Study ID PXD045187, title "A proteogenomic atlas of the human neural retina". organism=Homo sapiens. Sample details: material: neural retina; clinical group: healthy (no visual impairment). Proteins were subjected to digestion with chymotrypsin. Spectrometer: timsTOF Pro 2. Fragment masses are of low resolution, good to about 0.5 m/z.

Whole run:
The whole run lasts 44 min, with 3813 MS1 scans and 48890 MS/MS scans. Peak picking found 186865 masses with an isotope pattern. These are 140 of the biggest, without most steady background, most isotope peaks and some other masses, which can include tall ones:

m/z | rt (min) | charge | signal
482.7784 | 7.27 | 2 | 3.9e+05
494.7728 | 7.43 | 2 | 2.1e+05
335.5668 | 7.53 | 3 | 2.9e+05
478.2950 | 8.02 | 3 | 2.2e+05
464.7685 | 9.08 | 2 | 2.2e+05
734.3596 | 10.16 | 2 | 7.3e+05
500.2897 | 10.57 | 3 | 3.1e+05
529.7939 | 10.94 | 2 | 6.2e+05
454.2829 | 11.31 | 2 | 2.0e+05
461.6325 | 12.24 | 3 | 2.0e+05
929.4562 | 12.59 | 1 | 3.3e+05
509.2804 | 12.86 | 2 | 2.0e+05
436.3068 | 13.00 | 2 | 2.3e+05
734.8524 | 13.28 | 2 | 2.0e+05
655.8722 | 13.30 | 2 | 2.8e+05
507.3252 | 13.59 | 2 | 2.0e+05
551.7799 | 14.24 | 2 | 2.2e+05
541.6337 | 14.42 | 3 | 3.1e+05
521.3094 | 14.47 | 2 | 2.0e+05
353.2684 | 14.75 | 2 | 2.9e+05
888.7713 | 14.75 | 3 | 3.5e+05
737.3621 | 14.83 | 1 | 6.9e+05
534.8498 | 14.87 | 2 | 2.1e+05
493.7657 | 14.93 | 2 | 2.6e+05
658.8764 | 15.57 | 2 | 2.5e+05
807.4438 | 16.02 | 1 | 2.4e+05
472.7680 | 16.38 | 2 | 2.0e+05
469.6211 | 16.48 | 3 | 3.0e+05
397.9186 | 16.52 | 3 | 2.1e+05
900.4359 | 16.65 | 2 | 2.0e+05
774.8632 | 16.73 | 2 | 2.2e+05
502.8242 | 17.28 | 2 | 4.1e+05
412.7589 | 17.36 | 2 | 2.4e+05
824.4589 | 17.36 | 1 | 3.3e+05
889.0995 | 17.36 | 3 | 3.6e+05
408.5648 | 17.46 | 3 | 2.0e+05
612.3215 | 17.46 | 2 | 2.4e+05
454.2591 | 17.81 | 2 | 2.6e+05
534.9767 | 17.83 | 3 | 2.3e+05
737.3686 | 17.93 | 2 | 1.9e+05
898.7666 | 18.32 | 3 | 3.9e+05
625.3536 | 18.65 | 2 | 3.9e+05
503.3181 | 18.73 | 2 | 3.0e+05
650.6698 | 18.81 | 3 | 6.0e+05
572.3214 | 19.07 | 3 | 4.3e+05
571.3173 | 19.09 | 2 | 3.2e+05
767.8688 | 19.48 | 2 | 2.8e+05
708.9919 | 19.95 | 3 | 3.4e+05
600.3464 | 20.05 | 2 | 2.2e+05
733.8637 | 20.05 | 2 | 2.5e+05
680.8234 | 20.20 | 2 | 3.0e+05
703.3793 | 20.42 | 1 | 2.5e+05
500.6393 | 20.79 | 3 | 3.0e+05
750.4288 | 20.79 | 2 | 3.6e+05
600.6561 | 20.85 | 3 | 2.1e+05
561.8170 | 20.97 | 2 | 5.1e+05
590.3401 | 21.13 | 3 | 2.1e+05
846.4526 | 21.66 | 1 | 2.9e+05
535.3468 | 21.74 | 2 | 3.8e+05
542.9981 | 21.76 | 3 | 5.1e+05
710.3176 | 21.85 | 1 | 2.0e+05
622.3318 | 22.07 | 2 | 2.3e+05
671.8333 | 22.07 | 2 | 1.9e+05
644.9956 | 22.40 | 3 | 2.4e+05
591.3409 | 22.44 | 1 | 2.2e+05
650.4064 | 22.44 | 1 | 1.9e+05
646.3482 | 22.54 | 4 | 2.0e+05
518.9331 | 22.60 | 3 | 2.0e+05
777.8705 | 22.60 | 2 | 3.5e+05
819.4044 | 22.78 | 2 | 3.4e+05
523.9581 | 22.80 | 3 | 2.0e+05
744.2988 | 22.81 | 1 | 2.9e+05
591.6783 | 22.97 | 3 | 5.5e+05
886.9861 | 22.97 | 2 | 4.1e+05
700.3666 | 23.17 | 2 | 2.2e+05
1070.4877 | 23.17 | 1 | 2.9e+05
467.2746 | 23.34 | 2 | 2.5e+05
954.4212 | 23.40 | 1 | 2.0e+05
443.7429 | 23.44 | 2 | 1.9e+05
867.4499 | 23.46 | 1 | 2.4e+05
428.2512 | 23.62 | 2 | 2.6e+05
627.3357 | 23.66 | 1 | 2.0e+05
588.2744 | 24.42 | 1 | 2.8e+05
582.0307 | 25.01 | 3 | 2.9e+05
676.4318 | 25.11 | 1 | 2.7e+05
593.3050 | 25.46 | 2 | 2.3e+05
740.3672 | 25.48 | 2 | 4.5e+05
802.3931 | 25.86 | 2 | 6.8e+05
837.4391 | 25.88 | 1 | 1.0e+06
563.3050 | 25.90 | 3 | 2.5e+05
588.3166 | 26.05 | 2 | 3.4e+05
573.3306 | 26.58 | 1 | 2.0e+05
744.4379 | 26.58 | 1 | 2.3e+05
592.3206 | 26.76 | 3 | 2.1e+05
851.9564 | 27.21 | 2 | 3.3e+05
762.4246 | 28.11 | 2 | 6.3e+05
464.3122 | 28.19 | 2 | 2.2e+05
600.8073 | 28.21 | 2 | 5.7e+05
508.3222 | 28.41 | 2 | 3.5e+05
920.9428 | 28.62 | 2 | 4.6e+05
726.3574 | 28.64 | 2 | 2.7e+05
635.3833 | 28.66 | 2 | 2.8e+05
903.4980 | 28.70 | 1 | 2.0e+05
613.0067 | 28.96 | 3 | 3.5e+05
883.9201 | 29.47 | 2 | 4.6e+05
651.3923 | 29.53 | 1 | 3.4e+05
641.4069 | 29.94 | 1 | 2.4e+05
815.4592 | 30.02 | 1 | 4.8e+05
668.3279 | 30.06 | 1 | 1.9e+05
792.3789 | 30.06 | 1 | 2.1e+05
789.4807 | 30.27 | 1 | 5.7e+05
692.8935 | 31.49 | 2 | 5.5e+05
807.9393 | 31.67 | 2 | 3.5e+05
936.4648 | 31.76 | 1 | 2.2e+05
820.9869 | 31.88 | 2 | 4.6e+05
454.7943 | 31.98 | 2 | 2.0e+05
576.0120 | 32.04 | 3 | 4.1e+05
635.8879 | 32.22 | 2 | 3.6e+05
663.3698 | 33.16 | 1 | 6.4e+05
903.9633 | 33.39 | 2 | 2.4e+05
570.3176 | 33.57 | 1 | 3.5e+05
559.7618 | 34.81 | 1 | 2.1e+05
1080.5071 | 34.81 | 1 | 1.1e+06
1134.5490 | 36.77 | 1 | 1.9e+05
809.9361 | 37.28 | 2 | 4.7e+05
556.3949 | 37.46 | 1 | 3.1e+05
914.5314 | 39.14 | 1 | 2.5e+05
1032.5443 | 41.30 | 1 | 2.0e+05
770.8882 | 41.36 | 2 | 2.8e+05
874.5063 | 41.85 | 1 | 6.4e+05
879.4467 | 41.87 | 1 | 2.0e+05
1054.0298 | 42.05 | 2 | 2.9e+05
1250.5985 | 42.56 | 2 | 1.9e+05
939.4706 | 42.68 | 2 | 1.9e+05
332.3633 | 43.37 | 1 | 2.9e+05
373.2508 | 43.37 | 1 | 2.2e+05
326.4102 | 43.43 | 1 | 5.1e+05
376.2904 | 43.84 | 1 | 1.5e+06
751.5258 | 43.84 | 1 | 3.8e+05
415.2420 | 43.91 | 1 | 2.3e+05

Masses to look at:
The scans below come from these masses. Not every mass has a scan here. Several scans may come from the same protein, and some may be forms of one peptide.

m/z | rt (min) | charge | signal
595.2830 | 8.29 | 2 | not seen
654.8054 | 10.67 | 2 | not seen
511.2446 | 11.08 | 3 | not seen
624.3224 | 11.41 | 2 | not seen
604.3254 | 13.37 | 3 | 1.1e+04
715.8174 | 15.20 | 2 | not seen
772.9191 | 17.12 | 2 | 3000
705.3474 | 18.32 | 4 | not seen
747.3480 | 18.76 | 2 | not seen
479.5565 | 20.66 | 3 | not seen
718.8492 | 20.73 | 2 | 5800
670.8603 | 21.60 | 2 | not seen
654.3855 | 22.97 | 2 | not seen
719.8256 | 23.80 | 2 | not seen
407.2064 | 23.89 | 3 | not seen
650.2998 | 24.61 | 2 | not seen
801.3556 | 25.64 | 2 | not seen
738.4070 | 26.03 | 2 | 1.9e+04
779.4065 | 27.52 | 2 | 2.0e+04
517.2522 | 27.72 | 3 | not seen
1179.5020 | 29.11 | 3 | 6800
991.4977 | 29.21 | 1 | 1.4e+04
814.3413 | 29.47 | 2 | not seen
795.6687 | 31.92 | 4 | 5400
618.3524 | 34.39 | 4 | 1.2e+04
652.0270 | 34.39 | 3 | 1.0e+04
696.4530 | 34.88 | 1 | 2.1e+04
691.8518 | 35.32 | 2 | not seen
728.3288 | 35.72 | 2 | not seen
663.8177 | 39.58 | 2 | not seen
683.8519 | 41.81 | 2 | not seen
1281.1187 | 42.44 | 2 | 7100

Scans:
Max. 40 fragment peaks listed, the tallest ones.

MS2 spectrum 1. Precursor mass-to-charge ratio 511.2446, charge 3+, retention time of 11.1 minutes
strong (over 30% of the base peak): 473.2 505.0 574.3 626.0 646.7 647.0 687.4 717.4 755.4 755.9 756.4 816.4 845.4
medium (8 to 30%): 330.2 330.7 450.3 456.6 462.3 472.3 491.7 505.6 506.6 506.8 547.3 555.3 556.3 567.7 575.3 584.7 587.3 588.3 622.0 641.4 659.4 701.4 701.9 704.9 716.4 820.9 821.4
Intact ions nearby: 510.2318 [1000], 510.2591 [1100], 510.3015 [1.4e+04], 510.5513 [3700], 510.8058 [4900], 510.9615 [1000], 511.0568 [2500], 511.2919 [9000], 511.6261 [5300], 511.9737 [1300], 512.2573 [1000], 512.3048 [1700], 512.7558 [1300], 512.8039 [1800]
Fragment annotation: [(450.3, "y3+"), (587.3, "y4+"), (716.4, "y5+"), (845.4, "y6+"), (574.3, "b6+"), (687.4, "b7+"), (816.4, "b8+"), (556.3, "b6-H2O+"), (330.2, "a4+"), (473.2, "b5+ or b9++"), (505.6, "prec-H2O+++"), (575.3, "b6+ isotope")]
Proposed sequence: SGGRDTIEEHRQF (high, 99%)

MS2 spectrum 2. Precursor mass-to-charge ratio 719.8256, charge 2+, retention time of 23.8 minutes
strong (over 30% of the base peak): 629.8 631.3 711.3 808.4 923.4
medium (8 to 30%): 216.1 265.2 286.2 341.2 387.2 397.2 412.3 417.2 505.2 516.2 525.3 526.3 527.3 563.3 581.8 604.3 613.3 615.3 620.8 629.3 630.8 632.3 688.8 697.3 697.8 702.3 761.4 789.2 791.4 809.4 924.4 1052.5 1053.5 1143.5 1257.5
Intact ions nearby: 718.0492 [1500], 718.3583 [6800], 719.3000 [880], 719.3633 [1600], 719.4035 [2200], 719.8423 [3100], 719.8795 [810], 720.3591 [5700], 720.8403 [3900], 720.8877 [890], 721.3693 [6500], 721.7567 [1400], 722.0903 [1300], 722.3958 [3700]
Fragment annotation: [(397.2, "y3+"), (525.3, "y4+"), (808.4, "y6+"), (923.4, "y7+"), (1052.5, "y8+"), (286.2, "b3+"), (387.2, "b4+"), (516.2, "b5+"), (631.3, "b6+"), (1143.5, "b10+"), (1257.5, "b11+"), (629.3, "b11++"), (791.4, "y6-NH3+"), (613.3, "b6-H2O+"), (809.4, "y6+ isotope"), (924.4, "y7+ isotope"), (1053.5, "y8+ isotope")]
Proposed sequence: VDATEDPWKTNY (high, 99%)

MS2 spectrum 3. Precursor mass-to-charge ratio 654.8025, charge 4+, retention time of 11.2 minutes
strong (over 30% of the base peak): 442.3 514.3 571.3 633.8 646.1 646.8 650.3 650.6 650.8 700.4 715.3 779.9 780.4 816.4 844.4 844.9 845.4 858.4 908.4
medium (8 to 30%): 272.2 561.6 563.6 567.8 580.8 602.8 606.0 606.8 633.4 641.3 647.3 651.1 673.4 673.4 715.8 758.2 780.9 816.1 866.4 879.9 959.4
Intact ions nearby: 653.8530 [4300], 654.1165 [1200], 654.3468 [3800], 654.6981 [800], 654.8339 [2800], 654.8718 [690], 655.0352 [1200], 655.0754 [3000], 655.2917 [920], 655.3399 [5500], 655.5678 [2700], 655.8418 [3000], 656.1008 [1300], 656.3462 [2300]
Fragment annotation: [(272.2, "y2+"), (442.3, "y4+"), (571.3, "y5+"), (700.4, "y6+"), (858.4, "y8+"), (715.3, "b15++"), (779.9, "b16++"), (844.4, "b17++"), (563.6, "b17+++"), (879.9, "b18++"), (908.4, "b19++"), (959.4, "b20++"), (650.6, "prec-H2O++++")]
Proposed sequence: SSSPVKKANDGEGGDEEAGTEEAVPR (fairly high, 90%)

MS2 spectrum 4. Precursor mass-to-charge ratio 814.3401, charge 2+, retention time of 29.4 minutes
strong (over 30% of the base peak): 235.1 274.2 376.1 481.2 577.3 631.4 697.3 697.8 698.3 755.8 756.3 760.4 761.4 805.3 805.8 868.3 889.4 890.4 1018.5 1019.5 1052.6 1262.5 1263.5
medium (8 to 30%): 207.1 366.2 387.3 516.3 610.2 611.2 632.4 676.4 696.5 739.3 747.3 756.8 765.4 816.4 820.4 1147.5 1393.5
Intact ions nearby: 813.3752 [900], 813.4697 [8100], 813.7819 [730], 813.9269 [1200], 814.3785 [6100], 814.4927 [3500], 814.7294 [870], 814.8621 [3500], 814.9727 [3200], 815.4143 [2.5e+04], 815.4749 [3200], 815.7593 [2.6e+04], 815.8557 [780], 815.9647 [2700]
Fragment annotation: [(274.2, "y2+"), (387.3, "y3+"), (516.3, "y4+"), (631.4, "y5+"), (760.4, "y6+"), (889.4, "y7+"), (1018.5, "y8+"), (1147.5, "y9+"), (1262.5, "y10+"), (1393.5, "y11+"), (697.3, "y11++"), (235.1, "b2+"), (366.2, "b3+"), (481.2, "b4+"), (610.2, "b5+"), (739.3, "b6+"), (868.3, "b7+"), (755.8, "b12++"), (207.1, "a2+"), (805.3, "prec-H2O++"), (632.4, "y5+ isotope"), (761.4, "y6+ isotope"), (890.4, "y7+ isotope"), (1019.5, "y8+ isotope"), (1263.5, "y10+ isotope")]
Proposed sequence: SFMDEEEEDEIRV (high, 99%)

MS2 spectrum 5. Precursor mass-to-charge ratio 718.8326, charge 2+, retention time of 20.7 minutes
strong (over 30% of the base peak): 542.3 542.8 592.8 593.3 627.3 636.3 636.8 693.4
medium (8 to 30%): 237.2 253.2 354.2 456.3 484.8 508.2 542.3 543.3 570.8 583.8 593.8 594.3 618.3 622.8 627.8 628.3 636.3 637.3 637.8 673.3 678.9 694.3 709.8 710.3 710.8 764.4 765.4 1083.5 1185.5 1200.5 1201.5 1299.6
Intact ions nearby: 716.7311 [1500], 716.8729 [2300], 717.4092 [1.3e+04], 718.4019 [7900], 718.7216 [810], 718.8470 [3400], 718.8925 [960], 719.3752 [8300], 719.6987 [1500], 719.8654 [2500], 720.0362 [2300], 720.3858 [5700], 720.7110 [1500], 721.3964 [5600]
Fragment annotation: [(253.2, "y2+"), (354.2, "y3+"), (673.3, "y6+"), (1200.5, "y12+"), (1299.6, "y13+"), (237.2, "b2+"), (693.4, "b7+"), (764.4, "b8+"), (456.3, "b9++"), (484.8, "b10++"), (1083.5, "b11+"), (542.3, "b11++"), (592.8, "b12++"), (636.3, "b13++"), (508.2, "y5-H2O+"), (709.8, "prec-H2O++"), (694.3, "b7+ isotope"), (1201.5, "y12+ isotope")]
Proposed sequence: HVGRAGDAFGDTSF (high, 99%)

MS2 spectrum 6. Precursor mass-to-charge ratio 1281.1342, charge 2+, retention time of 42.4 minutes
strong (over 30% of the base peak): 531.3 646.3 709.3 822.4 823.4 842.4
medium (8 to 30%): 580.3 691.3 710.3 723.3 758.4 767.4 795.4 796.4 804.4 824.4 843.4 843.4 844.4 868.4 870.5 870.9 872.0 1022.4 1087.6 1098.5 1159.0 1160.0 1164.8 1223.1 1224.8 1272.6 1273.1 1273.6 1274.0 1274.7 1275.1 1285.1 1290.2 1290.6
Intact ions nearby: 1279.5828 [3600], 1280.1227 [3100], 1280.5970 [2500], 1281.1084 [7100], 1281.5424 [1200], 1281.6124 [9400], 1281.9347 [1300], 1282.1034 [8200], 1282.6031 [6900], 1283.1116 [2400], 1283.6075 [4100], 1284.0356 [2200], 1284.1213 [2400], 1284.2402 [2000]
Fragment annotation: [(531.3, "y4+"), (646.3, "y5+"), (842.4, "y7+"), (870.5, "y15++"), (580.3, "b5+"), (709.3, "b6+"), (822.4, "b7+"), (691.3, "b6-H2O+"), (804.4, "b7-H2O+"), (710.3, "b6+ isotope"), (823.4, "b7+ isotope"), (843.4, "y7+ isotope")]
Proposed sequence: SYVTEELPQLINANFPVDPQRM (fairly high, 90%)

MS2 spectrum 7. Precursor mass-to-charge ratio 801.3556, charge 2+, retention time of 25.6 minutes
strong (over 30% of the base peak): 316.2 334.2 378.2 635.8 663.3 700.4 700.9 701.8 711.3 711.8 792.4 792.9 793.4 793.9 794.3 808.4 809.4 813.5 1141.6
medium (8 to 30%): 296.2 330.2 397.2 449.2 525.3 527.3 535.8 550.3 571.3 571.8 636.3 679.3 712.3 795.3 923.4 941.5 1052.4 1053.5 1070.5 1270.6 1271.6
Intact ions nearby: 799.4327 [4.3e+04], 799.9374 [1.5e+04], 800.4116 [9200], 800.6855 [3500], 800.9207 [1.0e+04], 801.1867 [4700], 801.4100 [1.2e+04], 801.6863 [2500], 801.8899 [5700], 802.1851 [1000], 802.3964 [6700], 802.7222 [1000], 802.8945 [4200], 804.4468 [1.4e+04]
Relative to scan 2, the neutral mass is about 163.06 Da heavier. The peaks in common include scan 2's y3+, y4+, y6+, y7+ and y8+. Shifted by that mass: scan 2's b3+ to 449.2 (b4+ here), b4+ to 550.3 (b5+ here), b5+ to 679.3 (b6+ here).
Fragment annotation: [(296.2, "y2+"), (397.2, "y3+"), (525.3, "y4+"), (711.3, "y5+"), (808.4, "y6+"), (923.4, "y7+"), (1052.4, "y8+"), (378.2, "b3+"), (449.2, "b4+"), (550.3, "b5+"), (679.3, "b6+"), (792.4, "prec-H2O++")]
Proposed sequence: YVDATEDPWKTNY (high, 99%)

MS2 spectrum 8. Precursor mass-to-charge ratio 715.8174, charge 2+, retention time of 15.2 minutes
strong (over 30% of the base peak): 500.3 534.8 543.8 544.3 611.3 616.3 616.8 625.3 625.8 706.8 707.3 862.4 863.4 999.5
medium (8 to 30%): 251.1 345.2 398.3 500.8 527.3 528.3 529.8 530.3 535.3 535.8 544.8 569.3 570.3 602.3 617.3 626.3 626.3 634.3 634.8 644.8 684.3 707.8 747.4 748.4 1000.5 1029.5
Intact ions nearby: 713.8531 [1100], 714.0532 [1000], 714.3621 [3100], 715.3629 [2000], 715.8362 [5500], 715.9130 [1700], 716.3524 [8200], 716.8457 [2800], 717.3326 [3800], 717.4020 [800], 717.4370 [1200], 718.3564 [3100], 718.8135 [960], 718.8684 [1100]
Fragment annotation: [(345.2, "y2+"), (569.3, "y4+"), (684.3, "y5+"), (398.3, "b3+"), (527.3, "b4+"), (747.4, "b6+"), (862.4, "b7+"), (999.5, "b8+"), (500.3, "b8++"), (543.8, "b9++"), (625.3, "b10++"), (706.8, "prec-H2O++"), (748.4, "b6+ isotope"), (1000.5, "b8+ isotope")]
Proposed sequence: RLQEGYDHSYY (high, 99%)

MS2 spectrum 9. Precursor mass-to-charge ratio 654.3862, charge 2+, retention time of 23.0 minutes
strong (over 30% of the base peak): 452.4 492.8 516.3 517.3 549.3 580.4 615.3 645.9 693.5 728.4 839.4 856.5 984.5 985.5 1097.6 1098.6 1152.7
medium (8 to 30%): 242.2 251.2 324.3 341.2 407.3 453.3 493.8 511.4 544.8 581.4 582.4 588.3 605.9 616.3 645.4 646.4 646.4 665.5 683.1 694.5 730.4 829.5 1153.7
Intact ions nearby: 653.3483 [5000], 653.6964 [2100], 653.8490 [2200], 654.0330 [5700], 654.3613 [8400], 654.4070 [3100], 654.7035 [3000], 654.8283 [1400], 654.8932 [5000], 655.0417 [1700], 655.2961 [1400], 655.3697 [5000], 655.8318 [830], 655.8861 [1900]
Fragment annotation: [(516.3, "y5+"), (615.3, "y6+"), (728.4, "y7+"), (856.5, "y8+"), (984.5, "y9+"), (492.8, "y9++"), (1097.6, "y10+"), (549.3, "y10++"), (605.9, "y11++"), (324.3, "b3+"), (452.4, "b4+"), (580.4, "b5+"), (693.5, "b6+"), (1152.7, "b11+"), (665.5, "a6+"), (645.4, "prec-H2O++"), (517.3, "y5+ isotope"), (581.4, "b5+ isotope"), (616.3, "y6+ isotope"), (694.5, "b6+ isotope"), (985.5, "y9+ isotope"), (1153.7, "b11+ isotope")]
Proposed sequence: PILKQLVSSSVH (high, 99%)

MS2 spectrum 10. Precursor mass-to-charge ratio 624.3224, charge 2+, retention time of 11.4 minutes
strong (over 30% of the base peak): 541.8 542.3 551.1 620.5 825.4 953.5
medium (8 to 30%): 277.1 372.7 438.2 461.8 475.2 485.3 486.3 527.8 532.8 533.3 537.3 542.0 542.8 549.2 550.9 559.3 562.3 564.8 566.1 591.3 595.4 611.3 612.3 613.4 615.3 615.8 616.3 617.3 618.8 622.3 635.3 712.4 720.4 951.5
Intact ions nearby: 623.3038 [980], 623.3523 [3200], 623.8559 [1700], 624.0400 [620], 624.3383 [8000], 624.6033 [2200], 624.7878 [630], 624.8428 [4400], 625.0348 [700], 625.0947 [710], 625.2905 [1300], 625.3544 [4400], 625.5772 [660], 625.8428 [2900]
Fragment annotation: [(635.3, "y5+"), (485.3, "b5+"), (613.4, "b6+"), (825.4, "b8+"), (953.5, "b9+"), (541.8, "b10++"), (277.1, "y2-H2O+"), (617.3, "y5-H2O+"), (595.4, "b6-H2O+"), (615.3, "prec-H2O++")]
Proposed sequence: AAVSRQPDKEF (high, 99%)

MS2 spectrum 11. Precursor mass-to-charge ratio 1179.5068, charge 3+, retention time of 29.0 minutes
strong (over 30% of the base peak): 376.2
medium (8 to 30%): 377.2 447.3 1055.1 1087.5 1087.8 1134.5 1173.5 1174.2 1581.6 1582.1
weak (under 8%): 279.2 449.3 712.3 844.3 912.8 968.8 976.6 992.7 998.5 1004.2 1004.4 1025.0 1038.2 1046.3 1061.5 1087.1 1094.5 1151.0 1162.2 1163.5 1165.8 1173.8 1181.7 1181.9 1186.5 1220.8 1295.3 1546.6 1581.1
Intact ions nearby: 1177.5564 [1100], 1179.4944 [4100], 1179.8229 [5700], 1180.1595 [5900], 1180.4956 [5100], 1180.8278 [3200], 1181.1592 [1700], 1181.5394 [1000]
Fragment annotation: [(279.2, "y2+"), (376.2, "y3+"), (1134.5, "b9+"), (1546.6, "b13+"), (1581.6, "b30++"), (447.3, "y4+ or b4+"), (1173.5, "prec-H2O+++"), (377.2, "y3+ isotope")]
Proposed sequence: SIMDKEEWDPEEGEGGYHGDEGAAGTITQAPPY (low, 60%)

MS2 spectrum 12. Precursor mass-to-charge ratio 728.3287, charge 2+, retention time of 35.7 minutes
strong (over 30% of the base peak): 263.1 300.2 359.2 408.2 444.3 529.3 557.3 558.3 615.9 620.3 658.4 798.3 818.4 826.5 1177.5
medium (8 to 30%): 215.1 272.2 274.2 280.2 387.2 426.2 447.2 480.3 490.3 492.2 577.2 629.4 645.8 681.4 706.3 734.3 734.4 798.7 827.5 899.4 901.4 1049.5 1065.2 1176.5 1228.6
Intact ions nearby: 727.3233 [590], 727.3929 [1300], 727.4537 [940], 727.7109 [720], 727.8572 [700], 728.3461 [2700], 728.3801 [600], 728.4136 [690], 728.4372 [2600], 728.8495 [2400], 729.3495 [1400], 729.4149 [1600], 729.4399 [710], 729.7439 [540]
Fragment annotation: [(280.2, "y2+"), (408.2, "y3+"), (798.3, "y6+"), (899.4, "y7+"), (300.2, "b2+"), (387.2, "b3+"), (444.3, "b4+"), (557.3, "b5+"), (658.4, "b6+"), (818.4, "b7+"), (1176.5, "b10+"), (263.1, "y2-NH3+"), (620.3, "y5-H2O+"), (426.2, "b4-H2O+"), (901.4, "b8-H2O+"), (272.2, "a2+"), (359.2, "a3+"), (529.3, "a5+")]
Proposed sequence: WLSGLTC[Carbamidomethyl]TEQNF (high, 99%)

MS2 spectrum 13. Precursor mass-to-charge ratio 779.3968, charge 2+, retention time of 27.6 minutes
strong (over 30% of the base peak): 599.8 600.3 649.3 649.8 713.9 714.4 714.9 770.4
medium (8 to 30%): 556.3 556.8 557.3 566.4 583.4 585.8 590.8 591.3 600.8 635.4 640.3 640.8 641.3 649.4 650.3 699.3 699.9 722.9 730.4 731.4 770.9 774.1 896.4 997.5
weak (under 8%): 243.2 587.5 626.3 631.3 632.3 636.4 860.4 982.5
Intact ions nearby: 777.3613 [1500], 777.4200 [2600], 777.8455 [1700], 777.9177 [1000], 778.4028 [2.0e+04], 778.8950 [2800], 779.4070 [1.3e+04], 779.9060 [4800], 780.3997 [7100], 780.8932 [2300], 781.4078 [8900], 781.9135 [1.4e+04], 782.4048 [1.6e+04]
Fragment annotation: [(699.3, "y6+"), (583.4, "b6+"), (730.4, "b7+"), (556.3, "b10++"), (599.8, "b11++"), (649.3, "b12++"), (713.9, "b13++"), (243.2, "y2-H2O+"), (566.4, "b6-NH3+"), (770.4, "prec-H2O++")]
Proposed sequence: GGLQKVFEHDSVEL (high, 98%)

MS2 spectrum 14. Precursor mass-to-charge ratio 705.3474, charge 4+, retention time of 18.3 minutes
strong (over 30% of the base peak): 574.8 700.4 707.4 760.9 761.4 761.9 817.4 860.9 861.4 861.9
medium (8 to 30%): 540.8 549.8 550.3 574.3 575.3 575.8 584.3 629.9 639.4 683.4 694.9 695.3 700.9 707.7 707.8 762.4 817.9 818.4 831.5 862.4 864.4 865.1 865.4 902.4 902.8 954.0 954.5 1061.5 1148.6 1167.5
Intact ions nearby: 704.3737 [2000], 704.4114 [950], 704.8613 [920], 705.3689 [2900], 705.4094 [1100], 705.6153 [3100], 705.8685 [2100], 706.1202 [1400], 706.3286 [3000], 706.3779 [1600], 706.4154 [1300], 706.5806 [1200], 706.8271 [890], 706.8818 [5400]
Fragment annotation: [(1148.6, "y11+"), (760.9, "y14++"), (817.4, "y15++"), (860.9, "y16++"), (954.5, "y18++"), (902.8, "y26+++"), (700.4, "b7+"), (549.8, "b11++"), (683.4, "b7-NH3+"), (1167.5, "b12-H2O+"), (707.4, "b14++ or y20+++"), (700.9, "prec-H2O++++")]
Proposed sequence: LNSKAGEPDGESLDEQPSSSSSKRSLL (fairly high, 90%)

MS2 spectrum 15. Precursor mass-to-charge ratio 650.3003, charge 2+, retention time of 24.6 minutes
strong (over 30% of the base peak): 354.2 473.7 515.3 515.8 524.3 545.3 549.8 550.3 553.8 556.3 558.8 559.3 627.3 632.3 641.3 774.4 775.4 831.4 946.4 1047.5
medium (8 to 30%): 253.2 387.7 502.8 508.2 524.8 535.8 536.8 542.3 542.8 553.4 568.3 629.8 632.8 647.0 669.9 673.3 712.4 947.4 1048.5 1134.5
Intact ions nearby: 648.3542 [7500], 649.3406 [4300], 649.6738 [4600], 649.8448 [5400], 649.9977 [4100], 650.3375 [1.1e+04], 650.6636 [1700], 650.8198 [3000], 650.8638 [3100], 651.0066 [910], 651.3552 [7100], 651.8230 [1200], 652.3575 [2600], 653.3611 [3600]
Compared with scan 5, this peptide measures about 137.06 Da lighter. Recurring here: scan 5's y2+, y3+ and y6+. Moved by the same mass, divided by the ion's charge: that scan's b7+ to 556.3 (b6+ here), b8+ to 627.3 (b7+ here), b9++ to 387.7 (b8++ here), b11+ to 946.4 (b10+ here), b11++ to 473.7 (b10++ here).
Fragment annotation: [(253.2, "y2+"), (354.2, "y3+"), (673.3, "y6+"), (556.3, "b6+"), (627.3, "b7+"), (774.4, "b8+"), (387.7, "b8++"), (831.4, "b9+"), (946.4, "b10+"), (473.7, "b10++"), (1047.5, "b11+"), (524.3, "b11++"), (1134.5, "b12+"), (508.2, "y5-H2O+"), (641.3, "prec-H2O++"), (775.4, "b8+ isotope"), (947.4, "b10+ isotope"), (1048.5, "b11+ isotope")]
Proposed sequence: VGRAGDAFGDTSF (high, 99%)

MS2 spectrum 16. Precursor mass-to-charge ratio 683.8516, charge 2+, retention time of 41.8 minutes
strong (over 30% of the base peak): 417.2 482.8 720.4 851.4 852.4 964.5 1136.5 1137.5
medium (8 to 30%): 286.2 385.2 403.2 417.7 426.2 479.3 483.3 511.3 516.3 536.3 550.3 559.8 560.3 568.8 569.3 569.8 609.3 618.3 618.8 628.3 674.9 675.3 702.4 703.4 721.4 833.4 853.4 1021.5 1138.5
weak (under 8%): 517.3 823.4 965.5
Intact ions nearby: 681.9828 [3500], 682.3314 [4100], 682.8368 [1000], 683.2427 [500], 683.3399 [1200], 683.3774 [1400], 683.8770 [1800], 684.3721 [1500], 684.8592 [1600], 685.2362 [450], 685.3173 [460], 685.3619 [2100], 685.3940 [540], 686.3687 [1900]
Fragment annotation: [(403.2, "y4+"), (516.3, "y5+"), (479.3, "b4+"), (536.3, "b5+"), (720.4, "b7+"), (851.4, "b8+"), (426.2, "b8++"), (964.5, "b9+"), (482.8, "b9++"), (1021.5, "b10+"), (511.3, "b10++"), (1136.5, "b11+"), (568.8, "b11++"), (618.3, "b12++"), (385.2, "y4-H2O+"), (702.4, "b7-H2O+"), (833.4, "b8-H2O+"), (823.4, "a8+"), (674.9, "prec-H2O++"), (703.4, "b7-H2O+ isotope"), (721.4, "b7+ isotope"), (852.4, "b8+ isotope"), (965.5, "b9+ isotope"), (1137.5, "b11+ isotope")]
Proposed sequence: HIDLGPSMLGDVL (high, 99%)

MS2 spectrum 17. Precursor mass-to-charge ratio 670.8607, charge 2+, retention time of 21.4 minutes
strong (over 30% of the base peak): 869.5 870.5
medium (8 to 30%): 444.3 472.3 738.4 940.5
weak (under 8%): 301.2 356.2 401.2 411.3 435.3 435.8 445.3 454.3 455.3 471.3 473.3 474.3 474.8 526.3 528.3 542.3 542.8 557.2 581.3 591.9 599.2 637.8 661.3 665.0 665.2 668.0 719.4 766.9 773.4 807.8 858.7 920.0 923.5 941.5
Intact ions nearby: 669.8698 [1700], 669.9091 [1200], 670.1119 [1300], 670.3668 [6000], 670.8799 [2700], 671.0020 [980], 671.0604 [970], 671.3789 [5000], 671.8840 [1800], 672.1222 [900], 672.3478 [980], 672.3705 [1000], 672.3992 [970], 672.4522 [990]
Fragment annotation: [(869.5, "y7+"), (940.5, "y8+"), (401.2, "b4+"), (472.3, "b5+"), (923.5, "y8-NH3+"), (454.3, "b5-H2O+"), (444.3, "a5+"), (870.5, "y7+ isotope"), (941.5, "y8+ isotope")]
Proposed sequence: GTELAPVRQQEL (fairly high, 90%)

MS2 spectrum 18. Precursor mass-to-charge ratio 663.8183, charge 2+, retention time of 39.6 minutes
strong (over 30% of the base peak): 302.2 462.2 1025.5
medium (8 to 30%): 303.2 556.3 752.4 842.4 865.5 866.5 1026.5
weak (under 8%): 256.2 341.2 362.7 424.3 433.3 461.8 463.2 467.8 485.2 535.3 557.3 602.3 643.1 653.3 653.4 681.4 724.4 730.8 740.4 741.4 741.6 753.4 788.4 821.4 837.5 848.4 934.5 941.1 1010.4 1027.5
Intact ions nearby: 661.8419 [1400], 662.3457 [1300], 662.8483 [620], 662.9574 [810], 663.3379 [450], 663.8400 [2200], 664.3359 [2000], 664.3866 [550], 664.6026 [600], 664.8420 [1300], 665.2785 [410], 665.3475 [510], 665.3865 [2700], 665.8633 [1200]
Fragment annotation: [(302.2, "y2+"), (462.2, "y3+"), (556.3, "b5+"), (653.4, "b6+"), (752.4, "b7+"), (865.5, "b8+"), (1025.5, "b9+"), (424.3, "b4-H2O+"), (848.4, "b8-NH3+"), (724.4, "a7+"), (837.5, "a8+"), (463.2, "y3+ isotope"), (866.5, "b8+ isotope"), (1026.5, "b9+ isotope")]
Proposed sequence: APIC[Carbamidomethyl]NPVLC[Carbamidomethyl]PW (high, 99%)

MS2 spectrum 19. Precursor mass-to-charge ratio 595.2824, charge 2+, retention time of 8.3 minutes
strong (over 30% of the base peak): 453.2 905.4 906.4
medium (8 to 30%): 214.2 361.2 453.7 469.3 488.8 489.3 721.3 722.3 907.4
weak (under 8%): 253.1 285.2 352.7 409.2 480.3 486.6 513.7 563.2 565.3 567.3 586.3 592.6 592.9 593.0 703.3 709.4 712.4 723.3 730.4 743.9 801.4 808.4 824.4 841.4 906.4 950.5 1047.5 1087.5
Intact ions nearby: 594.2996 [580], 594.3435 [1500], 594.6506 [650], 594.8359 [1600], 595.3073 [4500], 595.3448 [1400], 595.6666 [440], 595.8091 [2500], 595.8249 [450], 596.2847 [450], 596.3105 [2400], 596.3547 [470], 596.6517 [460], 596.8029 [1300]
Fragment annotation: [(253.1, "y2+"), (409.2, "y3+"), (480.3, "y4+"), (567.3, "y5+"), (721.3, "y7+"), (361.2, "y7++"), (808.4, "y8+"), (905.4, "y9+"), (453.2, "y9++"), (488.8, "y10++"), (1047.5, "y11+"), (214.2, "b3+"), (285.2, "b4+"), (469.3, "b6+"), (703.3, "y7-H2O+"), (586.3, "prec-H2O++"), (722.3, "y7+ isotope"), (906.4, "y9+ isotope")]
Proposed sequence: AAAAPSPGSARSM[Oxidation] (high, 99%)

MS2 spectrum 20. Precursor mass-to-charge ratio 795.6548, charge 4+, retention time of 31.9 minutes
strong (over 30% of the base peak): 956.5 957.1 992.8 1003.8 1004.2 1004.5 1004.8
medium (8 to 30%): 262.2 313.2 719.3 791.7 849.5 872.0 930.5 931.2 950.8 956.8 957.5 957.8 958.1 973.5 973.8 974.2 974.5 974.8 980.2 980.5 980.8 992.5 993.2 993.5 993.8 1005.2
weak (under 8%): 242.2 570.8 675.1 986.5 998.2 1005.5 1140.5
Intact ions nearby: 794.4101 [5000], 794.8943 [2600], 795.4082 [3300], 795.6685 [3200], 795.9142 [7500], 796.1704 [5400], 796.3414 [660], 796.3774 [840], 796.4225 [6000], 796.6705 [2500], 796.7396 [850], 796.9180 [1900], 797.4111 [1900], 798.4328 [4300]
Fragment annotation: [(262.2, "y2+"), (956.5, "y8+"), (1140.5, "y10+"), (570.8, "y10++"), (719.3, "y13++"), (956.8, "y27+++"), (980.5, "y28+++"), (1004.2, "y29+++"), (242.2, "b3+"), (313.2, "b4+"), (872.0, "b18++"), (849.5, "b26+++"), (930.5, "b28+++"), (973.8, "b29+++"), (992.8, "b30+++")]
Proposed sequence: AVAAPPLARQEGKAGPDLPSLPSHALEDEGW (fairly high, 90%)

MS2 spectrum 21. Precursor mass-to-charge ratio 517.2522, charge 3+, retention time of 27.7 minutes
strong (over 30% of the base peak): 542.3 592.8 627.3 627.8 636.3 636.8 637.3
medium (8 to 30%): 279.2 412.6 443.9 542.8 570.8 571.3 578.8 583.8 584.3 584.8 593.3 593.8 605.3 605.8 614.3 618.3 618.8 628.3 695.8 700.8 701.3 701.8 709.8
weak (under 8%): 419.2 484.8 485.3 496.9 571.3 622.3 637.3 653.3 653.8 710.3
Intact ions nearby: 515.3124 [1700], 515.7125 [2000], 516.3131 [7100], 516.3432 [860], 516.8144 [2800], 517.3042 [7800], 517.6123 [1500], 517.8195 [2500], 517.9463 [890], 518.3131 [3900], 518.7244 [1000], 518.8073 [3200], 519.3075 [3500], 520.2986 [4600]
Against scan 5, the neutral mass is about 113.08 Da heavier. The peaks in common include scan 5's b10++, b11++, b12++ and b13++.
Fragment annotation: [(279.2, "y2+"), (484.8, "b10++"), (542.3, "b11++"), (592.8, "b12++"), (636.3, "b13++"), (709.8, "b14++"), (583.8, "b12-H2O++"), (627.3, "b13-H2O++"), (700.8, "b14-H2O++")]
Proposed sequence: HVGRAGDAFGDTSFL (high, 99%)

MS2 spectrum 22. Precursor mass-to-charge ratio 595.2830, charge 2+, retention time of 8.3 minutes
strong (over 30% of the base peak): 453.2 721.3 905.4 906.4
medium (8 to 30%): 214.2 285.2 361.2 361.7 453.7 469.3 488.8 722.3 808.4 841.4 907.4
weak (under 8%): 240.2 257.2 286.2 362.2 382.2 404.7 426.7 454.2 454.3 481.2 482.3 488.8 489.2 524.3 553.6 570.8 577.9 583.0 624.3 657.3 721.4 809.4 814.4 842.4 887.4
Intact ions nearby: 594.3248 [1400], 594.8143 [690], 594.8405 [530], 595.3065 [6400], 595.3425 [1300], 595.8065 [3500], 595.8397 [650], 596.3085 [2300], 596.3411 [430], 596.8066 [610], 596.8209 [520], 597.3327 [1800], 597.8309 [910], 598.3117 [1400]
Same precursor as scan 19 and at about the same time. The peaks in common include that scan's b4+, b6+, y7+, y7++, y8+, y9+, y9++ and y10++.
Fragment annotation: [(624.3, "y6+"), (721.3, "y7+"), (361.2, "y7++"), (808.4, "y8+"), (404.7, "y8++"), (905.4, "y9+"), (453.2, "y9++"), (488.8, "y10++"), (524.3, "y11++"), (214.2, "b3+"), (285.2, "b4+"), (382.2, "b5+"), (469.3, "b6+"), (887.4, "y9-H2O+"), (257.2, "a4+"), (809.4, "y8+ isotope"), (906.4, "y9+ isotope")]
Proposed sequence: AAAAPSPGSARSM[Oxidation] (high, 98%)

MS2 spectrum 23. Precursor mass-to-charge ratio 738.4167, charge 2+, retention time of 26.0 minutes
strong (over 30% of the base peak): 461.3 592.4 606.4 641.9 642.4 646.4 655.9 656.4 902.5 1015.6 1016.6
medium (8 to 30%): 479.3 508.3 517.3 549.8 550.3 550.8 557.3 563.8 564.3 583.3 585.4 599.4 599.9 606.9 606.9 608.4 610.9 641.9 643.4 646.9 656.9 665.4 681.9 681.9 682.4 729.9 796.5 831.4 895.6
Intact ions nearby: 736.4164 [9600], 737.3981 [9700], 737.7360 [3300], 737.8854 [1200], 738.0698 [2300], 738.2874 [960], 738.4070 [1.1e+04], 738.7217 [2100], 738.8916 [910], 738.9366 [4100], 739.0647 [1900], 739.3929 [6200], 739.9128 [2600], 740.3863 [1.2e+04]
Fragment annotation: [(461.3, "y4+"), (610.9, "y10++"), (681.9, "y12++"), (517.3, "b5+"), (902.5, "b8+"), (1015.6, "b9+"), (606.4, "b11++"), (655.9, "b12++"), (646.4, "b6+ or y11++"), (1016.6, "b9+ isotope")]
Proposed sequence: IAAC[Carbamidomethyl]TEKKIPVVF (high, 99%)

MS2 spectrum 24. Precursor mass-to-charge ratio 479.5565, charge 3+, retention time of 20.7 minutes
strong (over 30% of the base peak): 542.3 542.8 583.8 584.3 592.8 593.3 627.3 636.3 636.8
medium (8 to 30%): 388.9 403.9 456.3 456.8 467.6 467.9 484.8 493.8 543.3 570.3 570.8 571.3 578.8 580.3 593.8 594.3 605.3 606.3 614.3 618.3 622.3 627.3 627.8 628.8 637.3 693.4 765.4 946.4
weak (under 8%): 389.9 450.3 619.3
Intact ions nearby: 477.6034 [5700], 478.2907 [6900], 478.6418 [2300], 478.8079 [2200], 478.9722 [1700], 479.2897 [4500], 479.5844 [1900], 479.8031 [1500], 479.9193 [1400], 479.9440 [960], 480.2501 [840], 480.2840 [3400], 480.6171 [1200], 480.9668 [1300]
The same neutral mass as scan 5, at another charge and at about the same time. Shared peaks include that scan's b7+, b9++, b10++, b11++, b12++ and b13++.
Fragment annotation: [(450.3, "b4+"), (693.4, "b7+"), (456.3, "b9++"), (484.8, "b10++"), (542.3, "b11++"), (592.8, "b12++"), (636.3, "b13++"), (583.8, "b12-H2O++"), (627.3, "b13-H2O++")]
Proposed sequence: HVGRAGDAFGDTSF (high, 99%)

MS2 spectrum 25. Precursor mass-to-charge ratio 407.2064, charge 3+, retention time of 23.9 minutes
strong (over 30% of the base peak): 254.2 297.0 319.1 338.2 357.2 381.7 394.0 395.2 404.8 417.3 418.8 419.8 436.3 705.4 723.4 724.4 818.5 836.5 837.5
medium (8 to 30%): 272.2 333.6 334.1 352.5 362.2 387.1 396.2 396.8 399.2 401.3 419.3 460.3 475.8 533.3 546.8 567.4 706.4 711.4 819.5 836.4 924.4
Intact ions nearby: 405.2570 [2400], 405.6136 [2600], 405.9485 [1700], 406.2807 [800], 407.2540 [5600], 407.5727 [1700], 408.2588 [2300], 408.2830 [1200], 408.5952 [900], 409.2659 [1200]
Fragment annotation: [(436.3, "b4+"), (254.2, "b5++"), (319.1, "b6++"), (723.4, "b7+"), (362.2, "b7++"), (836.5, "b8+"), (418.8, "b8++"), (352.5, "b10+++"), (401.3, "prec-H2O+++"), (724.4, "b7+ isotope")]
Proposed sequence: GLKHAESIMSF (fairly high, 95%)

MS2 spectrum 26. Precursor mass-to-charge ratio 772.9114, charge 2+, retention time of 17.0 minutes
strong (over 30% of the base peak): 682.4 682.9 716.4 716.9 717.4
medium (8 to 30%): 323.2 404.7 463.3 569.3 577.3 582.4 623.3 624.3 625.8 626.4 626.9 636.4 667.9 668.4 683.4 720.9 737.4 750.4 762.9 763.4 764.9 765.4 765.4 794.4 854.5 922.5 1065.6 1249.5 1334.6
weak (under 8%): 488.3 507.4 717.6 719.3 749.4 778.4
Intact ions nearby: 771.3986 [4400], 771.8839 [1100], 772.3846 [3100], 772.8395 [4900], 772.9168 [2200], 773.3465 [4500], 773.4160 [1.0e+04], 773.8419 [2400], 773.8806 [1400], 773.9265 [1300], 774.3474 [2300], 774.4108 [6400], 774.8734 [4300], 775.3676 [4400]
Fragment annotation: [(463.3, "y4+"), (623.3, "y5+"), (404.7, "y7++"), (1334.6, "y12+"), (667.9, "y12++"), (716.4, "y13++"), (507.4, "b5+"), (636.4, "b6+"), (737.4, "b7+"), (794.4, "b8+"), (922.5, "b9+"), (625.8, "b12++"), (682.4, "b13++"), (719.3, "b7-H2O+"), (1065.6, "b10-NH3+")]
Proposed sequence: LPPKAETGKC[Carbamidomethyl]PALY (high, 99%)

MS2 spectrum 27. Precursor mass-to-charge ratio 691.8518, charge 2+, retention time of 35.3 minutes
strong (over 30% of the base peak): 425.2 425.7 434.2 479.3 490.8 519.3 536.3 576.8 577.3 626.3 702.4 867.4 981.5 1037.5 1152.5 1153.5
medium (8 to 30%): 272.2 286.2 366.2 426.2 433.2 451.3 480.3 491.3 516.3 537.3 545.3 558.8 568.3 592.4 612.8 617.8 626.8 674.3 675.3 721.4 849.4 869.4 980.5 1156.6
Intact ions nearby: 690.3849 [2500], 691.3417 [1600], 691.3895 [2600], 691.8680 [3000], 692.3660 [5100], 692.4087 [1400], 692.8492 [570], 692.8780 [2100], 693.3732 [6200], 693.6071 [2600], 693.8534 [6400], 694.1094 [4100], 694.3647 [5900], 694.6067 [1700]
Relative to scan 16, this peptide measures about 16.00 Da heavier. The peaks in common include scan 16's b4+, b5+ and y5+. Moved by the same mass, divided by the ion's charge: scan 16's b8+ to 867.4, b8++ to 434.2, b9+ to 980.5, b9++ to 490.8, b10+ to 1037.5.
Fragment annotation: [(516.3, "y5+"), (366.2, "b3+"), (479.3, "b4+"), (536.3, "b5+"), (867.4, "b8+"), (434.2, "b8++"), (980.5, "b9+"), (490.8, "b9++"), (1037.5, "b10+"), (519.3, "b10++"), (1152.5, "b11+"), (576.8, "b11++"), (626.3, "b12++"), (702.4, "b7-H2O+"), (849.4, "b8-H2O+"), (451.3, "a4+"), (480.3, "b4+ isotope"), (537.3, "b5+ isotope"), (1153.5, "b11+ isotope")]
Proposed sequence: HIDLGPSM[Oxidation]LGDVL (high, 99%)

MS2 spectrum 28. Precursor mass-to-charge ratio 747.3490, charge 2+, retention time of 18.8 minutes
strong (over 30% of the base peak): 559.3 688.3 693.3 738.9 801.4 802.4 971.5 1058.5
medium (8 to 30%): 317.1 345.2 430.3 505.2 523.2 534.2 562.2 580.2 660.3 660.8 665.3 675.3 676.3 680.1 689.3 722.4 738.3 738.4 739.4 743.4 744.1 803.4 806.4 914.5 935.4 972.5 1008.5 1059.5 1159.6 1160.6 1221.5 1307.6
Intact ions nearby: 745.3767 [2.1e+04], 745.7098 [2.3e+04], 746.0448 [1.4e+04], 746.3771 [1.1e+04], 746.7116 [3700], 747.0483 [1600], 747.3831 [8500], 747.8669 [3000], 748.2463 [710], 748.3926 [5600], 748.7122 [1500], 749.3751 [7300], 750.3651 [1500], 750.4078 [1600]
Fragment annotation: [(430.3, "y4+"), (559.3, "y5+"), (688.3, "y6+"), (801.4, "y7+"), (914.5, "y8+"), (971.5, "y9+"), (1058.5, "y10+"), (1159.6, "y11+"), (660.3, "y12++"), (523.2, "b5+"), (580.2, "b6+"), (693.3, "b7+"), (806.4, "b8+"), (935.4, "b9+"), (1307.6, "b12+"), (317.1, "b3-H2O+"), (505.2, "b5-H2O+"), (562.2, "b6-H2O+"), (675.3, "b7-H2O+"), (665.3, "a7+"), (738.4, "prec-H2O++"), (689.3, "y6+ isotope"), (802.4, "y7+ isotope"), (972.5, "y9+ isotope"), (1059.5, "y10+ isotope"), (1160.6, "y11+ isotope")]
Proposed sequence: SSC[Carbamidomethyl]TSGILEERSPA (high, 99%)

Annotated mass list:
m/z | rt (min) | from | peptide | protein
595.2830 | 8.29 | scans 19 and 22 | AAAAPSPGSARSM[Oxidation] | CDC42EP4
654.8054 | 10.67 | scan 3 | SSSPVKKANDGEGGDEEAGTEEAVPR | CDC42EP4
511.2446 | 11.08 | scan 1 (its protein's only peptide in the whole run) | SGGRDTIEEHRQF | WARS1 (rests on one peptide)
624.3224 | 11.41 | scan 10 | AAVSRQPDKEF | CDC42EP4
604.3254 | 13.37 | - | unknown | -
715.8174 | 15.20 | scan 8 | RLQEGYDHSYY | ESD
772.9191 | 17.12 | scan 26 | LPPKAETGKC[Carbamidomethyl]PALY | ESD
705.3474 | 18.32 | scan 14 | LNSKAGEPDGESLDEQPSSSSSKRSLL | CDC42EP4
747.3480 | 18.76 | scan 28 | SSC[Carbamidomethyl]TSGILEERSPA | CDC42EP4
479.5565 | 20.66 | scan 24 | HVGRAGDAFGDTSF | CDC42EP4
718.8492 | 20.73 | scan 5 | HVGRAGDAFGDTSF | CDC42EP4
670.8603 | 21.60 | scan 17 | GTELAPVRQQEL | PBXIP1
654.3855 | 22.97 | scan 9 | PILKQLVSSSVH | CDC42EP4
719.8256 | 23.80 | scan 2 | VDATEDPWKTNY | ESD
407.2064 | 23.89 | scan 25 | GLKHAESIMSF | CDC42EP4
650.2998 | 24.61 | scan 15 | VGRAGDAFGDTSF | CDC42EP4
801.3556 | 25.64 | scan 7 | YVDATEDPWKTNY | ESD
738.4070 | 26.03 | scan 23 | IAAC[Carbamidomethyl]TEKKIPVVF | ESD
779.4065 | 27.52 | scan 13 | GGLQKVFEHDSVEL | ESD
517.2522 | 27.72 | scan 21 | HVGRAGDAFGDTSFL | CDC42EP4
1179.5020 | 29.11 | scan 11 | SIMDKEEWDPEEGEGGYHGDEGAAGTITQAPPY (uncertain) | CDC42EP4, if the peptide is right
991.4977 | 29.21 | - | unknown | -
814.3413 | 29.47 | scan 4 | SFMDEEEEDEIRV | CDC42EP4
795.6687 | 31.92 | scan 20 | AVAAPPLARQEGKAGPDLPSLPSHALEDEGW | CDC42EP4
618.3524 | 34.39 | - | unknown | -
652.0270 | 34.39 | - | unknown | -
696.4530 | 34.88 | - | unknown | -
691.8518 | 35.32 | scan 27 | HIDLGPSM[Oxidation]LGDVL | CDC42EP4
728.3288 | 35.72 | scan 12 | WLSGLTC[Carbamidomethyl]TEQNF | ESD
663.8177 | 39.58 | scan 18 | APIC[Carbamidomethyl]NPVLC[Carbamidomethyl]PW | ESD
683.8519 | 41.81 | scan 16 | HIDLGPSMLGDVL | CDC42EP4
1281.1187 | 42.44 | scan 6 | SYVTEELPQLINANFPVDPQRM | ESD

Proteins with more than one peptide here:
- Scans 2, 6, 7, 8, 12, 13, 18, 23 and 26: 9 peptides of S-formylglutathione hydrolase (ESD, P10768). These scans cover residues 13-26, 36-61, 106-118, 122-143, 173-183 and 240-263 of its 282 residues.
- Scans 3, 4, 5, 9, 10, 14, 15, 16, 19, 20, 21, 22, 24, 25, 27 and 28: 13 peptides of Cdc42 effector protein 4 (CDC42EP4, Q9H3Q1). These scans cover residues 2-13, 39-79, 140-165, 199-222, 256-299, 311-324 and 333-356 of its 356 residues. Scan 11 may belong here too.